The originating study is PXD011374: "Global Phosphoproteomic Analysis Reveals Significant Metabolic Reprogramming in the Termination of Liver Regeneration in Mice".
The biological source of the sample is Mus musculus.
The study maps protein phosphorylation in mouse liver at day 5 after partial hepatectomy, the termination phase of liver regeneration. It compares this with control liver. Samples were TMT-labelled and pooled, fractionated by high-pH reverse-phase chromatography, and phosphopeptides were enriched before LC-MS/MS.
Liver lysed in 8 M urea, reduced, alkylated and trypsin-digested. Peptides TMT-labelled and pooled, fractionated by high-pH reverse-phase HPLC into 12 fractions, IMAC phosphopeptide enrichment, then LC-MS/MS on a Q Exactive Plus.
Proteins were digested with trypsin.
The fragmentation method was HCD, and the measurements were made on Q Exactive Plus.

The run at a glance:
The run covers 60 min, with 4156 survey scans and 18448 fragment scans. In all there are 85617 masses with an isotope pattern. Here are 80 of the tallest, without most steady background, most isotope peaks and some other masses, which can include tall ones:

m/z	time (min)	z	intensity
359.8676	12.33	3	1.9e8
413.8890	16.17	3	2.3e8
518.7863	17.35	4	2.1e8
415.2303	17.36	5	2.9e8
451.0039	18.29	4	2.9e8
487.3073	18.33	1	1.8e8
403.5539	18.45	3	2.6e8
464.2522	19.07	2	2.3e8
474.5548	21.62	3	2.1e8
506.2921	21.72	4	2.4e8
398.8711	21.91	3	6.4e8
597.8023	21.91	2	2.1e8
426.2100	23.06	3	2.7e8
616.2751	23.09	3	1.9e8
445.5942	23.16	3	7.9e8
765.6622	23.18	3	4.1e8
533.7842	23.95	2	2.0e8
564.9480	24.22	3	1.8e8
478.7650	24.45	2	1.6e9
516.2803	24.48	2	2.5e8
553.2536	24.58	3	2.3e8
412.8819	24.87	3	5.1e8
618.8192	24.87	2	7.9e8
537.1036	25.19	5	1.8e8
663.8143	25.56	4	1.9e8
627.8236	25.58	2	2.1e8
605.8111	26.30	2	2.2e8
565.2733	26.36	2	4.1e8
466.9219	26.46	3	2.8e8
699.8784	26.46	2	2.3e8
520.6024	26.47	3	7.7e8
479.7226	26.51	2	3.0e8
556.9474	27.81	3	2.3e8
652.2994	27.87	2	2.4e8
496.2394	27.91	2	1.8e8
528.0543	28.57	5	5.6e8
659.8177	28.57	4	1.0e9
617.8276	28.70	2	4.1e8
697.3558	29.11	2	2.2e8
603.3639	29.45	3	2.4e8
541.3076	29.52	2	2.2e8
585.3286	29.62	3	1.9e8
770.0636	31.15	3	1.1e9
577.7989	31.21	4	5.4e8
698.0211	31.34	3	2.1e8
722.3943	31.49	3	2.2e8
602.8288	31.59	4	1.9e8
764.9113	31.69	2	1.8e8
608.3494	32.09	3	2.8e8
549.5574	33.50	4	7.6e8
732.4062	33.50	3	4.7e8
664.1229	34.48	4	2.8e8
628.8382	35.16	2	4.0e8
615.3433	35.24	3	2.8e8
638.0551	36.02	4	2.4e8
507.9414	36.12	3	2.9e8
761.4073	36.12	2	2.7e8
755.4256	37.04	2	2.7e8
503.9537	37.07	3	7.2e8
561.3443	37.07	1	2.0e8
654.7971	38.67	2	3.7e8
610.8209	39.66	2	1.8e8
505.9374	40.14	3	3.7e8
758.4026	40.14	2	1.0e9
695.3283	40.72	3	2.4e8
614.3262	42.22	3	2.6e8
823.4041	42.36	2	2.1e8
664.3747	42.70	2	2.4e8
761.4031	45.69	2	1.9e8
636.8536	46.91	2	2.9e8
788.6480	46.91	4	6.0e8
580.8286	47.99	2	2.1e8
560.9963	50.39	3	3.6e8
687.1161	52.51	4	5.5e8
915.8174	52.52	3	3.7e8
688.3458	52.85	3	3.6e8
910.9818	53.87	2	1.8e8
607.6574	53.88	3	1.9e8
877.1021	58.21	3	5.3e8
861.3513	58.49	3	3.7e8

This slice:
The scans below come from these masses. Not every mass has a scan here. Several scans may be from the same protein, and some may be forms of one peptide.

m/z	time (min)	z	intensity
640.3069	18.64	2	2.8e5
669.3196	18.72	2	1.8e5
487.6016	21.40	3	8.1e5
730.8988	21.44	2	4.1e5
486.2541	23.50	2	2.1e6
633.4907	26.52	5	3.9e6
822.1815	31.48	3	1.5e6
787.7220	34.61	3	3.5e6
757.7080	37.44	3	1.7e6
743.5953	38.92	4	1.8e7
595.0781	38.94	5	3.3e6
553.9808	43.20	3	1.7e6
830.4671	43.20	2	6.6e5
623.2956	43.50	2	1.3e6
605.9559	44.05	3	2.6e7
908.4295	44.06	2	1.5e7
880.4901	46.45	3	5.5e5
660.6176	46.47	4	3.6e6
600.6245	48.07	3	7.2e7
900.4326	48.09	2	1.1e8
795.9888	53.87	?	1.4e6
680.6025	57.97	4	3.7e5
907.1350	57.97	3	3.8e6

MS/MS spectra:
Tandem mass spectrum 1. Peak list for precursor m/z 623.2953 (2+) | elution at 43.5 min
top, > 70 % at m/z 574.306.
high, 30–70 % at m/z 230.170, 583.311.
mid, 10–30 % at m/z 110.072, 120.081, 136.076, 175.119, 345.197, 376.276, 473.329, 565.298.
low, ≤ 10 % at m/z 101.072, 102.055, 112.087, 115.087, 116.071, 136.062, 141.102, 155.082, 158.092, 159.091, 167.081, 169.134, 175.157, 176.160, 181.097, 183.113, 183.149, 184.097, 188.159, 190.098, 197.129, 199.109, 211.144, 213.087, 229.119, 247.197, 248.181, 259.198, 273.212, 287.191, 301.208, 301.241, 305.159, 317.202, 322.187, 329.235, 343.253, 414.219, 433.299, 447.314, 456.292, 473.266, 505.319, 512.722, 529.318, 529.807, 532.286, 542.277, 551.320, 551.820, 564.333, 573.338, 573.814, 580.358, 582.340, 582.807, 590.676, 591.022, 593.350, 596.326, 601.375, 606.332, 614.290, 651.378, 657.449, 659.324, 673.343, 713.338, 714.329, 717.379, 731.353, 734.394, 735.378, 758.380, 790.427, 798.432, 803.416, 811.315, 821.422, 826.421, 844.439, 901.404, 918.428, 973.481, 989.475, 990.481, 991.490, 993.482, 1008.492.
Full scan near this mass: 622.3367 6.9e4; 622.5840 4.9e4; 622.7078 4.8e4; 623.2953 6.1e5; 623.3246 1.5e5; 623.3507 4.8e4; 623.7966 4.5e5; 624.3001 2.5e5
Putative peptide: [TMT6plex]-DS[Phospho]QGNLFR
Posterior probability: 99%
Source protein: Fructose-bisphosphate aldolase B (Aldob, Q91Y97)
Interpreted peaks: 175.119 [y1 +R] | 322.187 [y2 +F] | 606.332 [y5 +GNL] | 734.394 [y6 +Q] | 345.197 [b1 +[TMT6plex]-D] | 811.315 [b5] | 158.092 [y1-NH3] | 305.159 [y2-NH3] | 532.286 [y4-NH3] | 803.416 [y7-H3PO4] | 414.219 [b2-H3PO4] | 542.277 [b3-H3PO4] | 713.338 [b5-H3PO4] | 826.421 [b6-H3PO4] | 317.202 [a1] | 574.306 [prec-H3PO4(2+)] | 614.290 [prec-H2O(2+)] | 101.072 [Imm-Q] | 112.087 [Imm-R-NH3] | 120.081 [Imm-F] | 230.170 [whole tag]

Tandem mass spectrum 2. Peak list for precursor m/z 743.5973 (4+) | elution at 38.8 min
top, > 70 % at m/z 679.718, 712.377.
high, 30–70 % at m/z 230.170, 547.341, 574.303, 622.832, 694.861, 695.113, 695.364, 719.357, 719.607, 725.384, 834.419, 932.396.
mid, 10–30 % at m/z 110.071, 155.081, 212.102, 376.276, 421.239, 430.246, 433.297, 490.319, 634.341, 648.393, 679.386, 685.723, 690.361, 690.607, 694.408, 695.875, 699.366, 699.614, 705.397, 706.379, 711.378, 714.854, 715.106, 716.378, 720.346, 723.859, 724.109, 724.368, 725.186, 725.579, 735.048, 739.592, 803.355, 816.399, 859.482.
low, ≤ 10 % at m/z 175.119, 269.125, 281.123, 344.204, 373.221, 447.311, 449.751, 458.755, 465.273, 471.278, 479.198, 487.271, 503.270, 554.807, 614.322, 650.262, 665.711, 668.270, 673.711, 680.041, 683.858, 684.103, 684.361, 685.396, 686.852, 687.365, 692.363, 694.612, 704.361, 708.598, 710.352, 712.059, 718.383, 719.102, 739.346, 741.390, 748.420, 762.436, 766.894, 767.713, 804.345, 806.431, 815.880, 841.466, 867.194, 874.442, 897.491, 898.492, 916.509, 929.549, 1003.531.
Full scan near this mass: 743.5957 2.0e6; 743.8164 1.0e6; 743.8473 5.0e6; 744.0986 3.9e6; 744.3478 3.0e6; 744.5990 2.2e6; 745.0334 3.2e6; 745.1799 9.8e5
Putative peptide: [TMT6plex]-TSS[Phospho]FAEPGGGGGGGGGGPGGSASGPGGTGGGK[TMT6plex]
Posterior probability: 40%
Other candidates: [TMT6plex]-TS[Phospho]SFAEPGGGGGGGGGGPGGSASGPGGTGGGK[TMT6plex], 40%; [TMT6plex]-T[Phospho]SSFAEPGGGGGGGGGGPGGSASGPGGTGGGK[TMT6plex], 5%
The site of the modification is ambiguous.
Source protein: Glycogen synthase kinase-3 alpha (Gsk3a, Q2NL51)
Interpreted peaks for the leading candidate: 376.276 [y1 +K[TMT6plex]] | 433.297 [y2 +G] | 490.319 [y3 +G] | 547.341 [y4 +G] | 648.393 [y5 +T] | 762.436 [y7 +GG] | 859.482 [y8 +P] | 430.246 [y8(2+)] | 916.509 [y9 +G] | 458.755 [y9(2+)] | 1003.531 [y10 +S] | 686.852 [y15(2+)] | 803.355 [b5] | 932.396 [b6 +E] | 344.204 [y6-H2O(2+)] | 841.466 [y8-H2O] | 421.239 [y8-H2O(2+)] | 898.492 [y9-H2O] | 449.751 [y9-H2O(2+)] | 487.271 [b3-H3PO4] | 634.341 [b4-H3PO4] | 834.419 [b6-H3PO4] | 719.102 [prec-H3PO4(4+)] | 739.346 [prec-NH3(4+)] | 212.102 [int(PGG)] | 269.125 [int(PGGG)] | 230.170 [whole tag] | 739.592 [prec-NH3(4+) isotope]

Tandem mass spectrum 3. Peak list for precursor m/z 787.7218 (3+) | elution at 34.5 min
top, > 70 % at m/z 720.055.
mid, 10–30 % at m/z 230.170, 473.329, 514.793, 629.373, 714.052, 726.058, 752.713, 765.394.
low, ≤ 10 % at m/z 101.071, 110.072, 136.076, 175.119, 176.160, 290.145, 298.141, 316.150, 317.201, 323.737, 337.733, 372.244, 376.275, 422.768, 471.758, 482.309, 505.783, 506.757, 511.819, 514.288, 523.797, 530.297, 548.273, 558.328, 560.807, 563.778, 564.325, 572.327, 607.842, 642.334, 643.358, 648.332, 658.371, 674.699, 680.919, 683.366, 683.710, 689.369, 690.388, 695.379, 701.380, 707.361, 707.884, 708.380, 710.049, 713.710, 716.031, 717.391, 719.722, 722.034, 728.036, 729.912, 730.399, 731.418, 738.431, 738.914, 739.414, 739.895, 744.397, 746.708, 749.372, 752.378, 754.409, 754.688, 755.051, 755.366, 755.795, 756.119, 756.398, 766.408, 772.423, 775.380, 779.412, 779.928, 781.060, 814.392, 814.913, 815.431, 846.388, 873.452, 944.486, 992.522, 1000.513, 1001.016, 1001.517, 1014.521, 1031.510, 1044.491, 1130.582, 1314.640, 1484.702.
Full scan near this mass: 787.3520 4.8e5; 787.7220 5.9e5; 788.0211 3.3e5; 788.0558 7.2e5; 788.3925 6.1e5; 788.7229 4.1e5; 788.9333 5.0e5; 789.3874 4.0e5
Putative peptide: [TMT6plex]-AGTS[Phospho]HK[TMT6plex]DNPT[Phospho]PSSSK[TMT6plex]
Posterior probability: 20%
Other candidates: [TMT6plex]-AGTS[Phospho]HK[TMT6plex]DNPTPS[Phospho]SSK[TMT6plex], 10%; [TMT6plex]-AGTS[Phospho]HK[TMT6plex]DNPTPSS[Phospho]SK[TMT6plex], 10%; [TMT6plex]-AGTS[Phospho]HK[TMT6plex]DNPTPSSS[Phospho]K[TMT6plex], 5%
The site of the modification is ambiguous.
Source protein: DDB1- and CUL4-associated factor 5 (Dcaf5, Q80T85), if the peptide is right
Interpreted peaks for the leading candidate: 376.275 [y1 +K[TMT6plex]] | 506.757 [y7(2+)] | 563.778 [y8(2+) +N] | 560.807 [b6(2+)] | 717.391 [y5-NH3] | 514.793 [y8-H3PO4(2+)] | 511.819 [b6-H3PO4(2+)] | 765.394 [b10-H3PO4(2+)] | 755.051 [prec-H3PO4(3+)] | 110.072 [Imm-H] | 230.170 [whole tag]

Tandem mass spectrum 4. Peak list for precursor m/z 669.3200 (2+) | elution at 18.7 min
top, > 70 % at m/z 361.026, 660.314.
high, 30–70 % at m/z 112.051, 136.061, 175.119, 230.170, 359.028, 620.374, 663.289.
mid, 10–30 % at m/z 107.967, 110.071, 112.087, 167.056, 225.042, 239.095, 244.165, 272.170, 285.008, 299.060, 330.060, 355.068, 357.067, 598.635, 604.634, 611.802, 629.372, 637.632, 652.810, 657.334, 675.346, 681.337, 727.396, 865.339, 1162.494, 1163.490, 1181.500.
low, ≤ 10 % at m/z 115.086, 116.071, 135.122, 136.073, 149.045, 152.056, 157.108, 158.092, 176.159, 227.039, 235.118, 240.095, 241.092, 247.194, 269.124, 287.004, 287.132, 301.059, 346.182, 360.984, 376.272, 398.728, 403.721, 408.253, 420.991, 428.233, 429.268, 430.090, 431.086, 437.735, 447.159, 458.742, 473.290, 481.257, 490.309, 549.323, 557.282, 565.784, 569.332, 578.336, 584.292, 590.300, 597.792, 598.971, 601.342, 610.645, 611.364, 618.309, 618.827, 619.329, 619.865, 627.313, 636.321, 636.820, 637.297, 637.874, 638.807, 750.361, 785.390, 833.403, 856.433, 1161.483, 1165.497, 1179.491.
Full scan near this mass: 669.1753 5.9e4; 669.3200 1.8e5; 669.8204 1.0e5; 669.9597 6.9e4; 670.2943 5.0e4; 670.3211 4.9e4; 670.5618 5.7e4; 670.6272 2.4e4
Putative peptide: not identified

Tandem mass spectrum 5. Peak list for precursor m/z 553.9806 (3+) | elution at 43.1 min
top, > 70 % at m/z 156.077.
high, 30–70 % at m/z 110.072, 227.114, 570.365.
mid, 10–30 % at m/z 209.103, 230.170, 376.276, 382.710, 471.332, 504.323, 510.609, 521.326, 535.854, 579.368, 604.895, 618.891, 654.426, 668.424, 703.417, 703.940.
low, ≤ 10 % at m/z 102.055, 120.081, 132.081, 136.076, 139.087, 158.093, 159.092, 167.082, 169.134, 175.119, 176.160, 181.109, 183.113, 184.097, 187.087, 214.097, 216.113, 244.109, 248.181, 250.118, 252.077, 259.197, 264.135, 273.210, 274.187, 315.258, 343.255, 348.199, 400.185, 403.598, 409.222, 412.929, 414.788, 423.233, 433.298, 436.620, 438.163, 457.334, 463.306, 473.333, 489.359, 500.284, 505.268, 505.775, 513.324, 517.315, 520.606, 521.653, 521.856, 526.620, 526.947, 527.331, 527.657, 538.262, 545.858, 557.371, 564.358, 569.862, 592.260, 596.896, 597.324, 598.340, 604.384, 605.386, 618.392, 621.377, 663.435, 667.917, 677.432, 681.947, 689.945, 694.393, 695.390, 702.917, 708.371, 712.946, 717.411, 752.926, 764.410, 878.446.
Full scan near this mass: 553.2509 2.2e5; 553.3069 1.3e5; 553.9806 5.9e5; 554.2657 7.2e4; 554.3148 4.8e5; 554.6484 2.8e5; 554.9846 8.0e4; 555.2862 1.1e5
Putative peptide: [TMT6plex]-LQK[TMT6plex]LES[Phospho]PVAH
Posterior probability: 99%
Source protein: E3 ubiquitin-protein ligase synoviolin (Syvn1, Q9DBY1)
Interpreted peaks: 156.077 [y1 +H] | 227.114 [y2 +A] | 423.233 [y4 +PV] | 343.255 [b1 +[TMT6plex]-L] | 414.788 [b3(2+) +QK[TMT6plex]] | 471.332 [b4(2+) +L] | 535.854 [b5(2+) +E] | 717.411 [b8(2+) +S[Phospho]PV] | 752.926 [b9(2+) +A] | 209.103 [y2-H2O] | 570.365 [b6-H3PO4(2+)] | 618.891 [b7-H3PO4(2+)] | 668.424 [b8-H3PO4(2+)] | 703.940 [b9-H3PO4(2+)] | 315.258 [a1] | 521.326 [prec-H3PO4(3+)] | 102.055 [Imm-E] | 110.072 [Imm-H] | 230.170 [whole tag]

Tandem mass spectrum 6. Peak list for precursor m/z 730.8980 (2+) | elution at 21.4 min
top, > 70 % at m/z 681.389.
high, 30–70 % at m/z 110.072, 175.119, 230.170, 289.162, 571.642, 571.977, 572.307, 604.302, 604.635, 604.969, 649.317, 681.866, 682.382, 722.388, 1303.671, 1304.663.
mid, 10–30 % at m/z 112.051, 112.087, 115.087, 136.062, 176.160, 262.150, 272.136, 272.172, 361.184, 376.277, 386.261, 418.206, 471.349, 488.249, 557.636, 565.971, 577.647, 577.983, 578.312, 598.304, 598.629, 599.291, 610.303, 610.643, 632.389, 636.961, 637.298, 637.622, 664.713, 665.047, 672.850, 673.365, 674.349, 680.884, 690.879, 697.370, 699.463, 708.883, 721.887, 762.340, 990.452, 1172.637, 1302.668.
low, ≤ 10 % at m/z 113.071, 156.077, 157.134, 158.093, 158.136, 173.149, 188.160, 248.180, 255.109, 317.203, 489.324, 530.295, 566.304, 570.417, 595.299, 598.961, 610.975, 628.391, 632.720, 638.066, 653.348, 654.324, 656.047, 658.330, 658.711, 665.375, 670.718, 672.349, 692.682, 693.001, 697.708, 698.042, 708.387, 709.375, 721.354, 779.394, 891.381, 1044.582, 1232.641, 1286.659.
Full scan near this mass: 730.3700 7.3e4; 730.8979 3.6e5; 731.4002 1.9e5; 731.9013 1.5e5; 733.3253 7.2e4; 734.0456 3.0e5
Putative peptide: IK[TMT6plex]VENTEENR
Posterior probability: 99%
Source protein: Fructose-bisphosphate aldolase B (Aldob, Q91Y97)
Interpreted peaks: 175.119 [y1 +R] | 289.162 [y2 +N] | 418.206 [y3 +E] | 762.340 [y6 +NTE] | 891.381 [y7 +E] | 990.452 [y8 +V] | 471.349 [b2 +IK[TMT6plex]] | 570.417 [b3 +V] | 699.463 [b4 +E] | 1172.637 [b8] | 158.093 [y1-NH3] | 272.136 [y2-NH3] | 578.312 [b8-NH3(2+)] | 721.887 [prec-H2O(2+)] | 722.388 [prec-NH3(2+)] | 112.087 [Imm-R-NH3] | 230.170 [whole tag]

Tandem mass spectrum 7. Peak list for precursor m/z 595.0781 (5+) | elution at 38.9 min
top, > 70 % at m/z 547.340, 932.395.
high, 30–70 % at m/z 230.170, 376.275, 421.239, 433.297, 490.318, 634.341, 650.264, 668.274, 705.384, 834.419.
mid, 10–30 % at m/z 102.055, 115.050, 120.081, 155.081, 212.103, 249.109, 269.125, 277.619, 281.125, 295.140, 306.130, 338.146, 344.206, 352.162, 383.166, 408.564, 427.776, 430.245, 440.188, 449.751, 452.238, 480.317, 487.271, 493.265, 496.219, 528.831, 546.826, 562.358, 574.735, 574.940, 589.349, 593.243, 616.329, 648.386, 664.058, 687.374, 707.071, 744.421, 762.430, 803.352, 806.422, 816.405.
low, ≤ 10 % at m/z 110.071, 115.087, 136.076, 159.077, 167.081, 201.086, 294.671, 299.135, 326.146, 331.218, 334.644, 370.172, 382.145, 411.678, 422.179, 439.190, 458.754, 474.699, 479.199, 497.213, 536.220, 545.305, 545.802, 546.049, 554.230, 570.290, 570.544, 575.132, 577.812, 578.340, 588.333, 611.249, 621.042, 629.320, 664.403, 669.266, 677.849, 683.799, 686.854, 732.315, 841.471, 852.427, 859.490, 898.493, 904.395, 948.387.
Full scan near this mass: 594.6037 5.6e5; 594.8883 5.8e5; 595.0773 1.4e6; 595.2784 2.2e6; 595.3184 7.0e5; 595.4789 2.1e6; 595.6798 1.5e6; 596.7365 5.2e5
Putative peptide: [TMT6plex]-TS[Phospho]SFAEPGGGGGGGGGGPGGSASGPGGTGGGK[TMT6plex]
Posterior probability: 50%
Other candidates: [TMT6plex]-TSS[Phospho]FAEPGGGGGGGGGGPGGSASGPGGTGGGK[TMT6plex], 40%
The site of the modification is ambiguous.
Source protein: Glycogen synthase kinase-3 alpha (Gsk3a, Q2NL51)
Interpreted peaks for the leading candidate: 376.275 [y1 +K[TMT6plex]] | 433.297 [y2 +G] | 490.318 [y3 +G] | 547.340 [y4 +G] | 648.386 [y5 +T] | 762.430 [y7 +GG] | 859.490 [y8 +P] | 430.245 [y8(2+)] | 458.754 [y9(2+) +G] | 686.854 [y15(2+)] | 331.218 [b1 +[TMT6plex]-T] | 732.315 [b4 +S[Phospho]SF] | 803.352 [b5 +A] | 932.395 [b6 +E] | 344.206 [y6-H2O(2+)] | 744.421 [y7-H2O] | 841.471 [y8-H2O] | 421.239 [y8-H2O(2+)] | 898.493 [y9-H2O] | 449.751 [y9-H2O(2+)] | 493.265 [y10-H2O(2+)] | 629.320 [y14-H2O(2+)] | 677.849 [y15-H2O(2+)] | 487.271 [b3-H3PO4] | 634.341 [b4-H3PO4] | 834.419 [b6-H3PO4] | 904.395 [a6] | 115.050 [int(GG)] | 155.081 [int(PG)] | 159.077 [int(SA)] | 201.086 [int(AE)] | 212.103 [int(PGG)] | 269.125 [int(PGGG)] | 299.135 [int(PGGS)] | 326.146 [int(PGGGG)] | 370.172 [int(PGGSA)] | 383.166 [int(PGGGGG)] | 102.055 [Imm-E] | 120.081 [Imm-F] | 230.170 [whole tag]

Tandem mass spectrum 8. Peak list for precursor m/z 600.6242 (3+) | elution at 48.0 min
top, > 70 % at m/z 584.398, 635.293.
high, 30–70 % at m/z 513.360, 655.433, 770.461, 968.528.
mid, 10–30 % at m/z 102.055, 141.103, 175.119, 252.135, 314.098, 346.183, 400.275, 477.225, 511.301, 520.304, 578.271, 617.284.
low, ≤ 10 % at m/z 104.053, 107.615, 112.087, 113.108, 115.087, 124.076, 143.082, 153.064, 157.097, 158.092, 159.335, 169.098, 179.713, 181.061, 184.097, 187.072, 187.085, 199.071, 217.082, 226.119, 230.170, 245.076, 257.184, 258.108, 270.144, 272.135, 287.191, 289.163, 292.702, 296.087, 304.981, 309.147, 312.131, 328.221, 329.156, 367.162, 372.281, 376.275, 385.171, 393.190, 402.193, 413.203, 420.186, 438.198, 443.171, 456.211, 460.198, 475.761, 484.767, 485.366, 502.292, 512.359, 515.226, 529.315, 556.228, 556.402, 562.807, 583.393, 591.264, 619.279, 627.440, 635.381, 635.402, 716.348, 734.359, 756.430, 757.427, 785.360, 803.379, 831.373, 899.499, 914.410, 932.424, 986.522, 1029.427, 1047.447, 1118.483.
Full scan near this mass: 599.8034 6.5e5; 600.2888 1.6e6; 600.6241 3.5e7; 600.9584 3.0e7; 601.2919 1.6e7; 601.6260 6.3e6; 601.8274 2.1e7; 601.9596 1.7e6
Putative peptide: [TMT6plex]-GILAADES[Phospho]VGTMGNR
Posterior probability: 99%
Source protein: Fructose-bisphosphate aldolase B (Aldob, Q91Y97)
Interpreted peaks: 175.119 [y1 +R] | 289.163 [y2 +N] | 346.183 [y3 +G] | 477.225 [y4 +M] | 578.271 [y5 +T] | 635.293 [y6 +G] | 734.359 [y7 +V] | 287.191 [b1 +[TMT6plex]-G] | 400.275 [b2 +I] | 513.360 [b3 +L] | 584.398 [b4 +A] | 655.433 [b5 +A] | 770.461 [b6 +D] | 899.499 [b7 +E] | 158.092 [y1-NH3] | 272.135 [y2-NH3] | 329.156 [y3-NH3] | 460.198 [y4-NH3] | 617.284 [y6-H2O] | 309.147 [y6-H2O(2+)] | 716.348 [y7-H2O] | 803.379 [y8-H3PO4] | 402.193 [y8-H3PO4(2+)] | 932.424 [y9-H3PO4] | 1047.447 [y10-H3PO4] | 1118.483 [y11-H3PO4] | 968.528 [b8-H3PO4] | 372.281 [a2] | 485.366 [a3] | 556.402 [a4] | 627.440 [a5] | 115.087 [int(AA-CO)] | 143.082 [int(AA)] | 157.097 [int(VG)] | 187.072 [int(AD)] | 217.082 [int(DE-CO)] | 245.076 [int(DE)] | 258.108 [int(AAD)] | 102.055 [Imm-E] | 104.053 [Imm-M] | 112.087 [Imm-R-NH3] | 230.170 [whole tag]

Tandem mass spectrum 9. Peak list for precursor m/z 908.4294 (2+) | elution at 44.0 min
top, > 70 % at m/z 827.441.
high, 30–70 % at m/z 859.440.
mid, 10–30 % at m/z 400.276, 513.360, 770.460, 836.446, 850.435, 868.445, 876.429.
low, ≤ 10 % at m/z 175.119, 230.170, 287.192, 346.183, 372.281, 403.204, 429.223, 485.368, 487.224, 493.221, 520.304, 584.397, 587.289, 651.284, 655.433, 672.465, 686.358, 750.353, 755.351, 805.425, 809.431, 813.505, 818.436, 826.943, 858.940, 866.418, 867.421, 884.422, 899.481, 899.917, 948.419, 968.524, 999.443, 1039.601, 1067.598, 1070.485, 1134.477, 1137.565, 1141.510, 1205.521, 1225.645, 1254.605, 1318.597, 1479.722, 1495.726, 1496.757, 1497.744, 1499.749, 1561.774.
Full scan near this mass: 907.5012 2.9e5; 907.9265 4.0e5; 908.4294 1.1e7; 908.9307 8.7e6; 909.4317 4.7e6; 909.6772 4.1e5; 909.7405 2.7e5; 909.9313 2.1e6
Compared with scan 8, this peptide measures about 15.99 Da heavier. Recurring here: that scan's b1, b2, b3, b4, b5, b6, y1 and y3. Moved by the same mass: that scan's y4 to 493.221, y6 to 651.284, y7 to 750.353.
Putative peptide: [TMT6plex]-GILAADES[Phospho]VGTM[Oxidation]GNR
Posterior probability: 99%
Source protein: Fructose-bisphosphate aldolase B (Aldob, Q91Y97)
Interpreted peaks: 175.119 [y1 +R] | 346.183 [y3 +GN] | 493.221 [y4 +M[Oxidation]] | 651.284 [y6 +GT] | 750.353 [y7 +V] | 287.192 [b1 +[TMT6plex]-G] | 400.276 [b2 +I] | 513.360 [b3 +L] | 584.397 [b4 +A] | 655.433 [b5 +A] | 770.460 [b6 +D] | 429.223 [y4-CH4SO] | 587.289 [y6-CH4SO] | 686.358 [y7-CH4SO] | 948.419 [y9-H3PO4] | 1134.477 [y11-H3PO4] | 1205.521 [y12-H3PO4] | 1318.597 [y13-H3PO4] | 968.524 [b8-H3PO4] | 1067.598 [b9-H3PO4] | 372.281 [a2] | 485.368 [a3] | 859.440 [prec-H3PO4(2+)] | 876.429 [prec-CH4SO(2+)] | 899.917 [prec-NH3(2+)] | 230.170 [whole tag]

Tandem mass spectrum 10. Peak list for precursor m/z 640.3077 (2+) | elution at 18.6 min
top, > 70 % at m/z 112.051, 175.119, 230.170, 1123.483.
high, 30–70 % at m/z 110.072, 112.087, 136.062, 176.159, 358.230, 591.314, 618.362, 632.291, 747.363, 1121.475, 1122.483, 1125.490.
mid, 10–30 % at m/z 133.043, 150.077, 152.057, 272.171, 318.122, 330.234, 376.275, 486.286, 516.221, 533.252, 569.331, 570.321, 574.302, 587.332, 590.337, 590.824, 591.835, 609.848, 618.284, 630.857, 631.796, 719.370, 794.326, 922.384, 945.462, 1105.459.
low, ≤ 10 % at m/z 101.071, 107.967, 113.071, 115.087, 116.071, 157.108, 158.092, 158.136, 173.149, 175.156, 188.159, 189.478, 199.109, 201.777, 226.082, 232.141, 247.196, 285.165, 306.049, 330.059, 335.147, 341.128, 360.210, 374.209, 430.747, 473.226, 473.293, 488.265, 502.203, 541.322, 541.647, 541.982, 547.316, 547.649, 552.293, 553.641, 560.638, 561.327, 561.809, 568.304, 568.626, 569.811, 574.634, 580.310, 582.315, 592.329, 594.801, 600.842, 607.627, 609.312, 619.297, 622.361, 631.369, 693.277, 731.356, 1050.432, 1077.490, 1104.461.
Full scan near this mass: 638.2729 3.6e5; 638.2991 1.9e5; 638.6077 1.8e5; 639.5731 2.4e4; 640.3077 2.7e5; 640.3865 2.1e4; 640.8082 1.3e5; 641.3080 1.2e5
Putative peptide: [TMT6plex]-QQTC[Carbamidomethyl]PTC[Carbamidomethyl]R
Posterior probability: 99%
Source protein: E3 ubiquitin-protein ligase synoviolin (Syvn1, Q9DBY1)
Interpreted peaks: 175.119 [y1 +R] | 335.147 [y2 +C[Carbamidomethyl]] | 533.252 [y4 +PT] | 693.277 [y5 +C[Carbamidomethyl]] | 794.326 [y6 +T] | 922.384 [y7 +Q] | 358.230 [b1 +[TMT6plex]-Q] | 486.286 [b2 +Q] | 587.332 [b3 +T] | 747.363 [b4 +C[Carbamidomethyl]] | 945.462 [b6 +PT] | 157.108 [y1-H2O] | 158.092 [y1-NH3] | 318.122 [y2-NH3] | 516.221 [y4-NH3] | 330.234 [a1] | 719.370 [a4] | 631.796 [prec-NH3(2+)] | 101.071 [Imm-Q] | 112.087 [Imm-R-NH3] | 133.043 [Imm-C(cam)] | 230.170 [whole tag]

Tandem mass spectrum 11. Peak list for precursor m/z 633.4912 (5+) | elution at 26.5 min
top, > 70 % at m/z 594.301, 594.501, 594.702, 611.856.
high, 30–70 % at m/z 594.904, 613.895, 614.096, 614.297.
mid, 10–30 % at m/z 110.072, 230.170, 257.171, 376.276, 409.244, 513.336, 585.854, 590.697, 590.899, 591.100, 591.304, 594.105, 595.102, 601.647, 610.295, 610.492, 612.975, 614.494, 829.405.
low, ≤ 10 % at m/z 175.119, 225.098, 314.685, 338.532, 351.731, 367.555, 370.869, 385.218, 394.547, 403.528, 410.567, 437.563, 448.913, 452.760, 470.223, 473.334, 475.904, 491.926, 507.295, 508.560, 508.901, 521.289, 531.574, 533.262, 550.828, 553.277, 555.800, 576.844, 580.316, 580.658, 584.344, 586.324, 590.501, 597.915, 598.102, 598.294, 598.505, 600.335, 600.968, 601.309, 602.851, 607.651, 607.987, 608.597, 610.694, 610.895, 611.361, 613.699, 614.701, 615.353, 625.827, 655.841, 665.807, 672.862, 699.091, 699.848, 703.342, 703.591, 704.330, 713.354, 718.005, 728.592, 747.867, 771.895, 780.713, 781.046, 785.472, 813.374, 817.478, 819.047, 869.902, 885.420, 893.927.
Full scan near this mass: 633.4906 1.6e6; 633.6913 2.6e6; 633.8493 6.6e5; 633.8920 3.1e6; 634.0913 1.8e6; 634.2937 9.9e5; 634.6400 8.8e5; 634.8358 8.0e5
Putative peptide: [TMT6plex]-K[TMT6plex]DDSHS[Phospho]AEDS[Phospho]EDEK[TMT6plex]DDHK[TMT6plex]
Posterior probability: 95%
Source protein: Nuclear ubiquitous casein and cyclin-dependent kinase substrate 1 (Nucks1, Q80XU3)
Interpreted peaks: 376.276 [y1 +K[TMT6plex]] | 513.336 [y2 +H] | 257.171 [y2(2+)] | 314.685 [y3(2+) +D] | 550.828 [y5(2+) +K[TMT6plex]D] | 367.555 [y5(3+)] | 615.353 [y6(2+) +E] | 410.567 [y6(3+)] | 672.862 [y7(2+) +D] | 448.913 [y7(3+)] | 491.926 [y8(3+) +E] | 351.731 [b2(2+) +[TMT6plex]-K[TMT6plex]D] | 817.478 [b3 +D] | 409.244 [b3(2+)] | 452.760 [b4(2+) +S] | 521.289 [b5(2+) +H] | 403.528 [b6(3+) +S[Phospho]] | 470.223 [b8(3+) +AE] | 508.560 [b9(3+) +D] | 771.895 [y9-H3PO4(2+)] | 829.405 [y10-H3PO4(2+)] | 893.927 [y11-H3PO4(2+)] | 555.800 [b6-H3PO4(2+)] | 655.841 [b8-H3PO4(2+)] | 713.354 [b9-H3PO4(2+)] | 613.895 [prec-H3PO4(5+)] | 110.072 [Imm-H] | 230.170 [whole tag] | 614.096 [prec-H3PO4(5+) isotope] | 614.297 [prec-H3PO4(5+) 2nd isotope] | 614.494 [prec-H3PO4(5+) 3rd isotope]

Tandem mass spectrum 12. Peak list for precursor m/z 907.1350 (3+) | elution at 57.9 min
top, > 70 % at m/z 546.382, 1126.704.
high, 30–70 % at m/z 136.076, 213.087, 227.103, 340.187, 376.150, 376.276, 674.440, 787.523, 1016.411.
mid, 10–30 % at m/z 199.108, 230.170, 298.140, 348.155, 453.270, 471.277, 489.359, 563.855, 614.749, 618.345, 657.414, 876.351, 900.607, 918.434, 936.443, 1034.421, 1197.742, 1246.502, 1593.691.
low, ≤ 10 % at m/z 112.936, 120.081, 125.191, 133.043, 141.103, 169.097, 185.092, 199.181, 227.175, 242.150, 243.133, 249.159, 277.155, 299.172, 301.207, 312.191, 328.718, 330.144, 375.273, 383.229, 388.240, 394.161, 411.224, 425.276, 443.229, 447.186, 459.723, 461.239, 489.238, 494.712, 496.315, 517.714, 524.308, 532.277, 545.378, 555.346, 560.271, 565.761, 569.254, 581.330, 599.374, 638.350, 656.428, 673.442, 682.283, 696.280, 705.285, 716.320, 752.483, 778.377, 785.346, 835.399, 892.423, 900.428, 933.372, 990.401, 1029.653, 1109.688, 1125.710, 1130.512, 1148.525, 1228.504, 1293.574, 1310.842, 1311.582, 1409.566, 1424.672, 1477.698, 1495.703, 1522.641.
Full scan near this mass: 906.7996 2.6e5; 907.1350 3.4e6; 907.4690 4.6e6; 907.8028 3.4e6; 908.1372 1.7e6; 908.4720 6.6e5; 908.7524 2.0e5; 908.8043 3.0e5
Putative peptide: [TMT6plex]-AST[Phospho]FC[Carbamidomethyl]GTPDYIAPEILQGLK[TMT6plex]
Posterior probability: 95%
Other candidates: [TMT6plex]-AS[Phospho]TFC[Carbamidomethyl]GTPDYIAPEILQGLK[TMT6plex], 5%
The site of the modification is ambiguous.
Source protein: Protein kinase C delta type (Prkcd, P28867)
Interpreted peaks for the leading candidate: 376.276 [y1 +K[TMT6plex]] | 489.359 [y2 +L] | 546.382 [y3 +G] | 674.440 [y4 +Q] | 787.523 [y5 +L] | 900.607 [y6 +I] | 1029.653 [y7 +E] | 1126.704 [y8 +P] | 563.855 [y8(2+)] | 1197.742 [y9 +A] | 599.374 [y9(2+)] | 301.207 [b1 +[TMT6plex]-A] | 388.240 [b2 +S] | 569.254 [b3 +T[Phospho]] | 716.320 [b4 +F] | 876.351 [b5 +C[Carbamidomethyl]] | 933.372 [b6 +G] | 1034.421 [b7 +T] | 1246.502 [b9 +PD] | 1409.566 [b10 +Y] | 1522.641 [b11 +I] | 1593.691 [b12 +A] | 656.428 [y4-H2O] | 657.414 [y4-NH3] | 555.346 [y8-NH3(2+)] | 471.277 [b3-H3PO4] | 618.345 [b4-H3PO4] | 778.377 [b5-H3PO4] | 835.399 [b6-H3PO4] | 936.443 [b7-H3PO4] | 1016.411 [b7-H2O] | 1148.525 [b9-H3PO4] | 1311.582 [b10-H3PO4] | 1424.672 [b11-H3PO4] | 1495.703 [b12-H3PO4] | 141.103 [int(AP-CO)] | 169.097 [int(AP)] | 185.092 [int(PD-CO)] | 199.108 [int(TP)] | 199.181 [int(IL-CO)] | 213.087 [int(PD)] | 227.103 [int(PE)] | 227.175 [int(IL)] | 242.150 [int(LQ)] | 243.133 [int(EI)] | 249.159 [int(YI-CO)] | 277.155 [int(YI)] | 298.140 [int(APE)] | 299.172 [int(LQG)] | 340.187 [int(PEI)] | 376.150 [int(PDY)] | 411.224 [int(IAPE)] | 453.270 [int(PEIL)] | 489.238 [int(PDYI)] | 560.271 [int(PDYIA)] | 581.330 [int(PEILQ)] | 638.350 [int(PEILQG)] | 120.081 [Imm-F] | 133.043 [Imm-C(cam)] | 136.076 [Imm-Y] | 230.170 [whole tag]

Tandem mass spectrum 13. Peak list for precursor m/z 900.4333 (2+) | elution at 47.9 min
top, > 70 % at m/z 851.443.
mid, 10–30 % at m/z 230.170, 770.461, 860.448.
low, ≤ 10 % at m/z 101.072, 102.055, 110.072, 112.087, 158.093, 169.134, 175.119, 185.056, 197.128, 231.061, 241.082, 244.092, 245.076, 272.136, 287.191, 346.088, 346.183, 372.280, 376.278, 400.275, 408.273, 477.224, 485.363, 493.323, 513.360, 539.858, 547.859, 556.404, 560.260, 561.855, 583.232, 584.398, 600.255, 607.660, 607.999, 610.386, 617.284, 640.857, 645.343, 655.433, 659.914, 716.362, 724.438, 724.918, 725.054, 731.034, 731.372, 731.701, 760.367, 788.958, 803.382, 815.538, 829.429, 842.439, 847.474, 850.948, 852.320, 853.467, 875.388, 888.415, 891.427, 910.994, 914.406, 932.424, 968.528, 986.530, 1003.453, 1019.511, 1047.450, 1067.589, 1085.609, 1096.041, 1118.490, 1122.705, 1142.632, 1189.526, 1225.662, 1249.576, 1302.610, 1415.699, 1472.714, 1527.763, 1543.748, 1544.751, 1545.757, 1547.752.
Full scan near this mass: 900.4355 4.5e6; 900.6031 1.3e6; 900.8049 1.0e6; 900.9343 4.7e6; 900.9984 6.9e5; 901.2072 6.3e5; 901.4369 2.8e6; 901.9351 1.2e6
The same neutral mass as scan 8, in a different charge state and at about the same time. A modification may sit on another residue here, which would move the fragments between the two sites. Recurring here: scan 8's b2, b3, b4, b5, b6, y1, y3 and y4.
Putative peptide: [TMT6plex]-GILAADESVGT[Phospho]MGNR
Posterior probability: 99%
Source protein: Fructose-bisphosphate aldolase B (Aldob, Q91Y97)
Interpreted peaks: 175.119 [y1 +R] | 346.183 [y3 +GN] | 477.224 [y4 +M] | 287.191 [b1 +[TMT6plex]-G] | 400.275 [b2 +I] | 513.360 [b3 +L] | 584.398 [b4 +A] | 655.433 [b5 +A] | 770.461 [b6 +D] | 986.530 [b8 +ES] | 1085.609 [b9 +V] | 1142.632 [b10 +G] | 158.093 [y1-NH3] | 272.136 [y2-NH3] | 560.260 [y5-H3PO4] | 617.284 [y6-H3PO4] | 803.382 [y8-H3PO4] | 932.424 [y9-H3PO4] | 1047.450 [y10-H3PO4] | 1118.490 [y11-H3PO4] | 1189.526 [y12-H3PO4] | 1302.610 [y13-H3PO4] | 1415.699 [y14-H3PO4] | 968.528 [b8-H2O] | 1067.589 [b9-H2O] | 1225.662 [b11-H3PO4] | 1527.763 [b14-H3PO4] | 372.280 [a2] | 485.363 [a3] | 556.404 [a4] | 851.443 [prec-H3PO4(2+)] | 891.427 [prec-H2O(2+)] | 245.076 [int(DE)] | 102.055 [Imm-E] | 112.087 [Imm-R-NH3] | 230.170 [whole tag]

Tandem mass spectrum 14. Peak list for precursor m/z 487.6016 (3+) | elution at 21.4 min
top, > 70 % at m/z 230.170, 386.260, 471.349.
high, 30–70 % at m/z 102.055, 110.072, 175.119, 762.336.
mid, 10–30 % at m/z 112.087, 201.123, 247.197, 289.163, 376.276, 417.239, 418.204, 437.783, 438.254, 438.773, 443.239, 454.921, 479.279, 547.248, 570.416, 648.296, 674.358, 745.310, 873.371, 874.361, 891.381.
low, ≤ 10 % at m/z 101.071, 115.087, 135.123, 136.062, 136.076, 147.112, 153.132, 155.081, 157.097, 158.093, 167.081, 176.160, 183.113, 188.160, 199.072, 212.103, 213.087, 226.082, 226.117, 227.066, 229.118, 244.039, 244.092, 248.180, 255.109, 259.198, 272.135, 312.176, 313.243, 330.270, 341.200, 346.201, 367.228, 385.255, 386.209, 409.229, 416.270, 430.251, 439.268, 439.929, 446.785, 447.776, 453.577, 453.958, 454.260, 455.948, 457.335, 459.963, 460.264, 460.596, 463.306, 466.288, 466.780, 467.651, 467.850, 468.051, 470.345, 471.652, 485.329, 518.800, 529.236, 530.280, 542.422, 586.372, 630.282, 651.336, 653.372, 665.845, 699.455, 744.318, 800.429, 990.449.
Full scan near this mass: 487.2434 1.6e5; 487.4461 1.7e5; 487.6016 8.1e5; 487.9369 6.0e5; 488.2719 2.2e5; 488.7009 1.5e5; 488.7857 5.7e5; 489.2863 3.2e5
Same neutral mass as scan 6, in a different charge state and at about the same time. Shared peaks include scan 6's b3, b4, y1, y2, y3, y6, y7 and y8.
Putative peptide: IK[TMT6plex]VENTEENR
Posterior probability: 99%
Source protein: Fructose-bisphosphate aldolase B (Aldob, Q91Y97)
Interpreted peaks: 175.119 [y1 +R] | 289.163 [y2 +N] | 418.204 [y3 +E] | 547.248 [y4 +E] | 648.296 [y5 +T] | 762.336 [y6 +N] | 891.381 [y7 +E] | 990.449 [y8 +V] | 674.358 [y9(2+) +K[TMT6plex]] | 471.349 [b2 +IK[TMT6plex]] | 570.416 [b3 +V] | 699.455 [b4 +E] | 158.093 [y1-NH3] | 272.135 [y2-NH3] | 529.236 [y4-H2O] | 630.282 [y5-H2O] | 745.310 [y6-NH3] | 873.371 [y7-H2O] | 874.361 [y7-NH3] | 665.845 [y9-NH3(2+)] | 542.422 [a3] | 586.372 [int(K[TMT6plex]VE)] | 102.055 [Imm-E] | 112.087 [Imm-R-NH3] | 230.170 [whole tag]

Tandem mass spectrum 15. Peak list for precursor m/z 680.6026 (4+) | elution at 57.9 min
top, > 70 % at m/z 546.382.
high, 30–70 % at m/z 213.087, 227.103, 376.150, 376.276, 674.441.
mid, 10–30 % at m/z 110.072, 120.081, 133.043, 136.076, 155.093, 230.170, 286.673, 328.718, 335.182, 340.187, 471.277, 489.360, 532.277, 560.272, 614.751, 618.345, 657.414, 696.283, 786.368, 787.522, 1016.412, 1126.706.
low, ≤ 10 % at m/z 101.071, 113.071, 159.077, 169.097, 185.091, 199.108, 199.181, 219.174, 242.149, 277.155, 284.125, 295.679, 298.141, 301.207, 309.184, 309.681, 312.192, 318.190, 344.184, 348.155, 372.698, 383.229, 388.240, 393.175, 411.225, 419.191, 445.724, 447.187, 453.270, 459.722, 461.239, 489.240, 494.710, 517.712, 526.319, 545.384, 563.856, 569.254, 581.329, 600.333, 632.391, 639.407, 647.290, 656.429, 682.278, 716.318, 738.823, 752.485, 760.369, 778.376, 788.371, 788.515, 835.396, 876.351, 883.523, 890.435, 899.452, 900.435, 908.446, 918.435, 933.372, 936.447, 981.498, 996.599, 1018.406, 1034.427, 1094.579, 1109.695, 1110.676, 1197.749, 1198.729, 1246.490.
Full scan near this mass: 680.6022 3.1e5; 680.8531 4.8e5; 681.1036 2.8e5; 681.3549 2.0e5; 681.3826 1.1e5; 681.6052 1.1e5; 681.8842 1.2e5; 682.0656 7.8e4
Same neutral mass as scan 12, at another charge and at about the same time. The peaks in common include that scan's y1, y2, y3, y4, y5, y8, y8(2+) and y9.
Putative peptide: [TMT6plex]-AST[Phospho]FC[Carbamidomethyl]GTPDYIAPEILQGLK[TMT6plex]
Posterior probability: 85%
Other candidates: [TMT6plex]-AS[Phospho]TFC[Carbamidomethyl]GTPDYIAPEILQGLK[TMT6plex], 15%
The site of the modification is ambiguous.
Source protein: Protein kinase C delta type (Prkcd, P28867)
Interpreted peaks for the leading candidate: 376.276 [y1 +K[TMT6plex]] | 489.360 [y2 +L] | 546.382 [y3 +G] | 674.441 [y4 +Q] | 787.522 [y5 +L] | 1126.706 [y8 +PEI] | 563.856 [y8(2+)] | 1197.749 [y9 +A] | 301.207 [b1 +[TMT6plex]-A] | 388.240 [b2 +S] | 569.254 [b3 +T[Phospho]] | 716.318 [b4 +F] | 876.351 [b5 +C[Carbamidomethyl]] | 933.372 [b6 +G] | 1034.427 [b7 +T] | 1246.490 [b9 +PD] | 656.429 [y4-H2O] | 657.414 [y4-NH3] | 471.277 [b3-H3PO4] | 618.345 [b4-H3PO4] | 778.376 [b5-H3PO4] | 835.396 [b6-H3PO4] | 936.447 [b7-H3PO4] | 1016.412 [b7-H2O] | 159.077 [int(GT)] | 169.097 [int(AP)] | 185.091 [int(PD-CO)] | 199.108 [int(TP)] | 213.087 [int(PD)] | 227.103 [int(PE)] | 242.149 [int(LQ)] | 277.155 [int(YI)] | 298.141 [int(APE)] | 340.187 [int(PEI)] | 376.150 [int(PDY)] | 411.225 [int(IAPE)] | 453.270 [int(PEIL)] | 560.272 [int(PDYIA)] | 581.329 [int(PEILQ)] | 101.071 [Imm-Q] | 120.081 [Imm-F] | 133.043 [Imm-C(cam)] | 136.076 [Imm-Y] | 230.170 [whole tag]

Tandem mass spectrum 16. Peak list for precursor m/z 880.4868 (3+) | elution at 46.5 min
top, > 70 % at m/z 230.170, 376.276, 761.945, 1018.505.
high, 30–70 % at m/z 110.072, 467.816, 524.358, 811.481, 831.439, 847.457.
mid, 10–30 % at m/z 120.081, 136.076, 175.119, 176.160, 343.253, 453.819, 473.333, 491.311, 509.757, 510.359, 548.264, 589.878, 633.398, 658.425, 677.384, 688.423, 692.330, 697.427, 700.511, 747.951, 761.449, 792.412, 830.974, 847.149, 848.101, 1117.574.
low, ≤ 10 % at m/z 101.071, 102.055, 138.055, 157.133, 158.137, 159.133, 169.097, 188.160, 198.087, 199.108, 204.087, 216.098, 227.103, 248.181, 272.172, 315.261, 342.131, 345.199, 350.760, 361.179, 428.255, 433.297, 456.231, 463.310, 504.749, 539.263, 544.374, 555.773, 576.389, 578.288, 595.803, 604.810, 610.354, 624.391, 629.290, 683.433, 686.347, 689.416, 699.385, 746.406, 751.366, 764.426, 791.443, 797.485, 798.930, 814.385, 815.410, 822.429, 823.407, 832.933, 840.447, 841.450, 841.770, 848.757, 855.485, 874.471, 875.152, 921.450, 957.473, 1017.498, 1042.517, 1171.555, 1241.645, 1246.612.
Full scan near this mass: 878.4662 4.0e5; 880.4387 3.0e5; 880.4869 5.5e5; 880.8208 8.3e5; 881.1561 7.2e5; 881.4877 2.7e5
Putative peptide: [TMT6plex]-IK[TMT6plex]PHLMSQEVPEDWDK[TMT6plex]
Posterior probability: 99%
Source protein: Protein disulfide-isomerase (P4hb, P09103)
Interpreted peaks: 376.276 [y1 +K[TMT6plex]] | 677.384 [y3 +WD] | 792.412 [y4 +D] | 921.450 [y5 +E] | 1018.505 [y6 +P] | 509.757 [y6(2+)] | 1117.574 [y7 +V] | 1246.612 [y8 +E] | 343.253 [b1 +[TMT6plex]-I] | 700.511 [b2 +K[TMT6plex]] | 350.760 [b2(2+)] | 467.816 [b4(2+) +PH] | 524.358 [b5(2+) +L] | 589.878 [b6(2+) +M] | 633.398 [b7(2+) +S] | 697.427 [b8(2+) +Q] | 761.945 [b9(2+) +E] | 811.481 [b10(2+) +V] | 624.391 [b7-H2O(2+)] | 688.423 [b8-H2O(2+)] | 315.261 [a1] | 198.087 [int(SQ-H2O)] | 199.108 [int(PE-CO)] | 216.098 [int(SQ)] | 227.103 [int(PE)] | 342.131 [int(PED)] | 101.071 [Imm-Q] | 102.055 [Imm-E] | 110.072 [Imm-H] | 230.170 [whole tag]

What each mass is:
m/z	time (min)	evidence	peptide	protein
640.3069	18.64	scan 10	[TMT6plex]-QQTC[Carbamidomethyl]PTC[Carbamidomethyl]R	Syvn1
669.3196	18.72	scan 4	no label	-
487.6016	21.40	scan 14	IK[TMT6plex]VENTEENR	Aldob
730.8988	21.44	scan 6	IK[TMT6plex]VENTEENR	Aldob
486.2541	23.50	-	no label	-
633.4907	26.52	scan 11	[TMT6plex]-K[TMT6plex]DDSHS[Phospho]AEDS[Phospho]EDEK[TMT6plex]DDHK[TMT6plex]	Nucks1
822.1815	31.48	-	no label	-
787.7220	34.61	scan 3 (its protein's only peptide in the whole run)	[TMT6plex]-AGTS[Phospho]HK[TMT6plex]DNPT[Phospho]PSSSK[TMT6plex] (only a guess)	Dcaf5, if the peptide is right (rests on one peptide)
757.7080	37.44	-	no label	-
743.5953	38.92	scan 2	[TMT6plex]-TSS[Phospho]FAEPGGGGGGGGGGPGGSASGPGGTGGGK[TMT6plex] (site uncertain)	Gsk3a
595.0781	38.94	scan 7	[TMT6plex]-TS[Phospho]SFAEPGGGGGGGGGGPGGSASGPGGTGGGK[TMT6plex] (site uncertain)	Gsk3a
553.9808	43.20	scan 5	[TMT6plex]-LQK[TMT6plex]LES[Phospho]PVAH	Syvn1
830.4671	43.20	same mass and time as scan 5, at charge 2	[TMT6plex]-LQK[TMT6plex]LES[Phospho]PVAH	Syvn1
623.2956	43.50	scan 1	[TMT6plex]-DS[Phospho]QGNLFR	Aldob
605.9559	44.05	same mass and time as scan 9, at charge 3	[TMT6plex]-GILAADES[Phospho]VGTM[Oxidation]GNR	Aldob
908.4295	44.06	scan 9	[TMT6plex]-GILAADES[Phospho]VGTM[Oxidation]GNR	Aldob
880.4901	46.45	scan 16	[TMT6plex]-IK[TMT6plex]PHLMSQEVPEDWDK[TMT6plex]	P4hb
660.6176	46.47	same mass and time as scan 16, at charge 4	[TMT6plex]-IK[TMT6plex]PHLMSQEVPEDWDK[TMT6plex]	P4hb
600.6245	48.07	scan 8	[TMT6plex]-GILAADES[Phospho]VGTMGNR	Aldob
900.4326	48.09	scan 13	[TMT6plex]-GILAADESVGT[Phospho]MGNR	Aldob
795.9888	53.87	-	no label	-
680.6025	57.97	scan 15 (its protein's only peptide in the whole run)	[TMT6plex]-AST[Phospho]FC[Carbamidomethyl]GTPDYIAPEILQGLK[TMT6plex] (site uncertain)	Prkcd (rests on one peptide)
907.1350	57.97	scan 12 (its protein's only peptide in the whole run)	[TMT6plex]-AST[Phospho]FC[Carbamidomethyl]GTPDYIAPEILQGLK[TMT6plex] (site uncertain)	Prkcd (rests on one peptide)

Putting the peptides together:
- Scans 1, 6, 8, 9, 13 and 14: 3 peptides of Fructose-bisphosphate aldolase B (Aldob, Q91Y97). These scans cover residues 29-43, 47-56 and 88-95 of its 364 residues.
- Scans 5 and 10: 2 peptides of E3 ubiquitin-protein ligase synoviolin (Syvn1, Q9DBY1). These scans cover residues 323-330 and 603-612 of its 612 residues.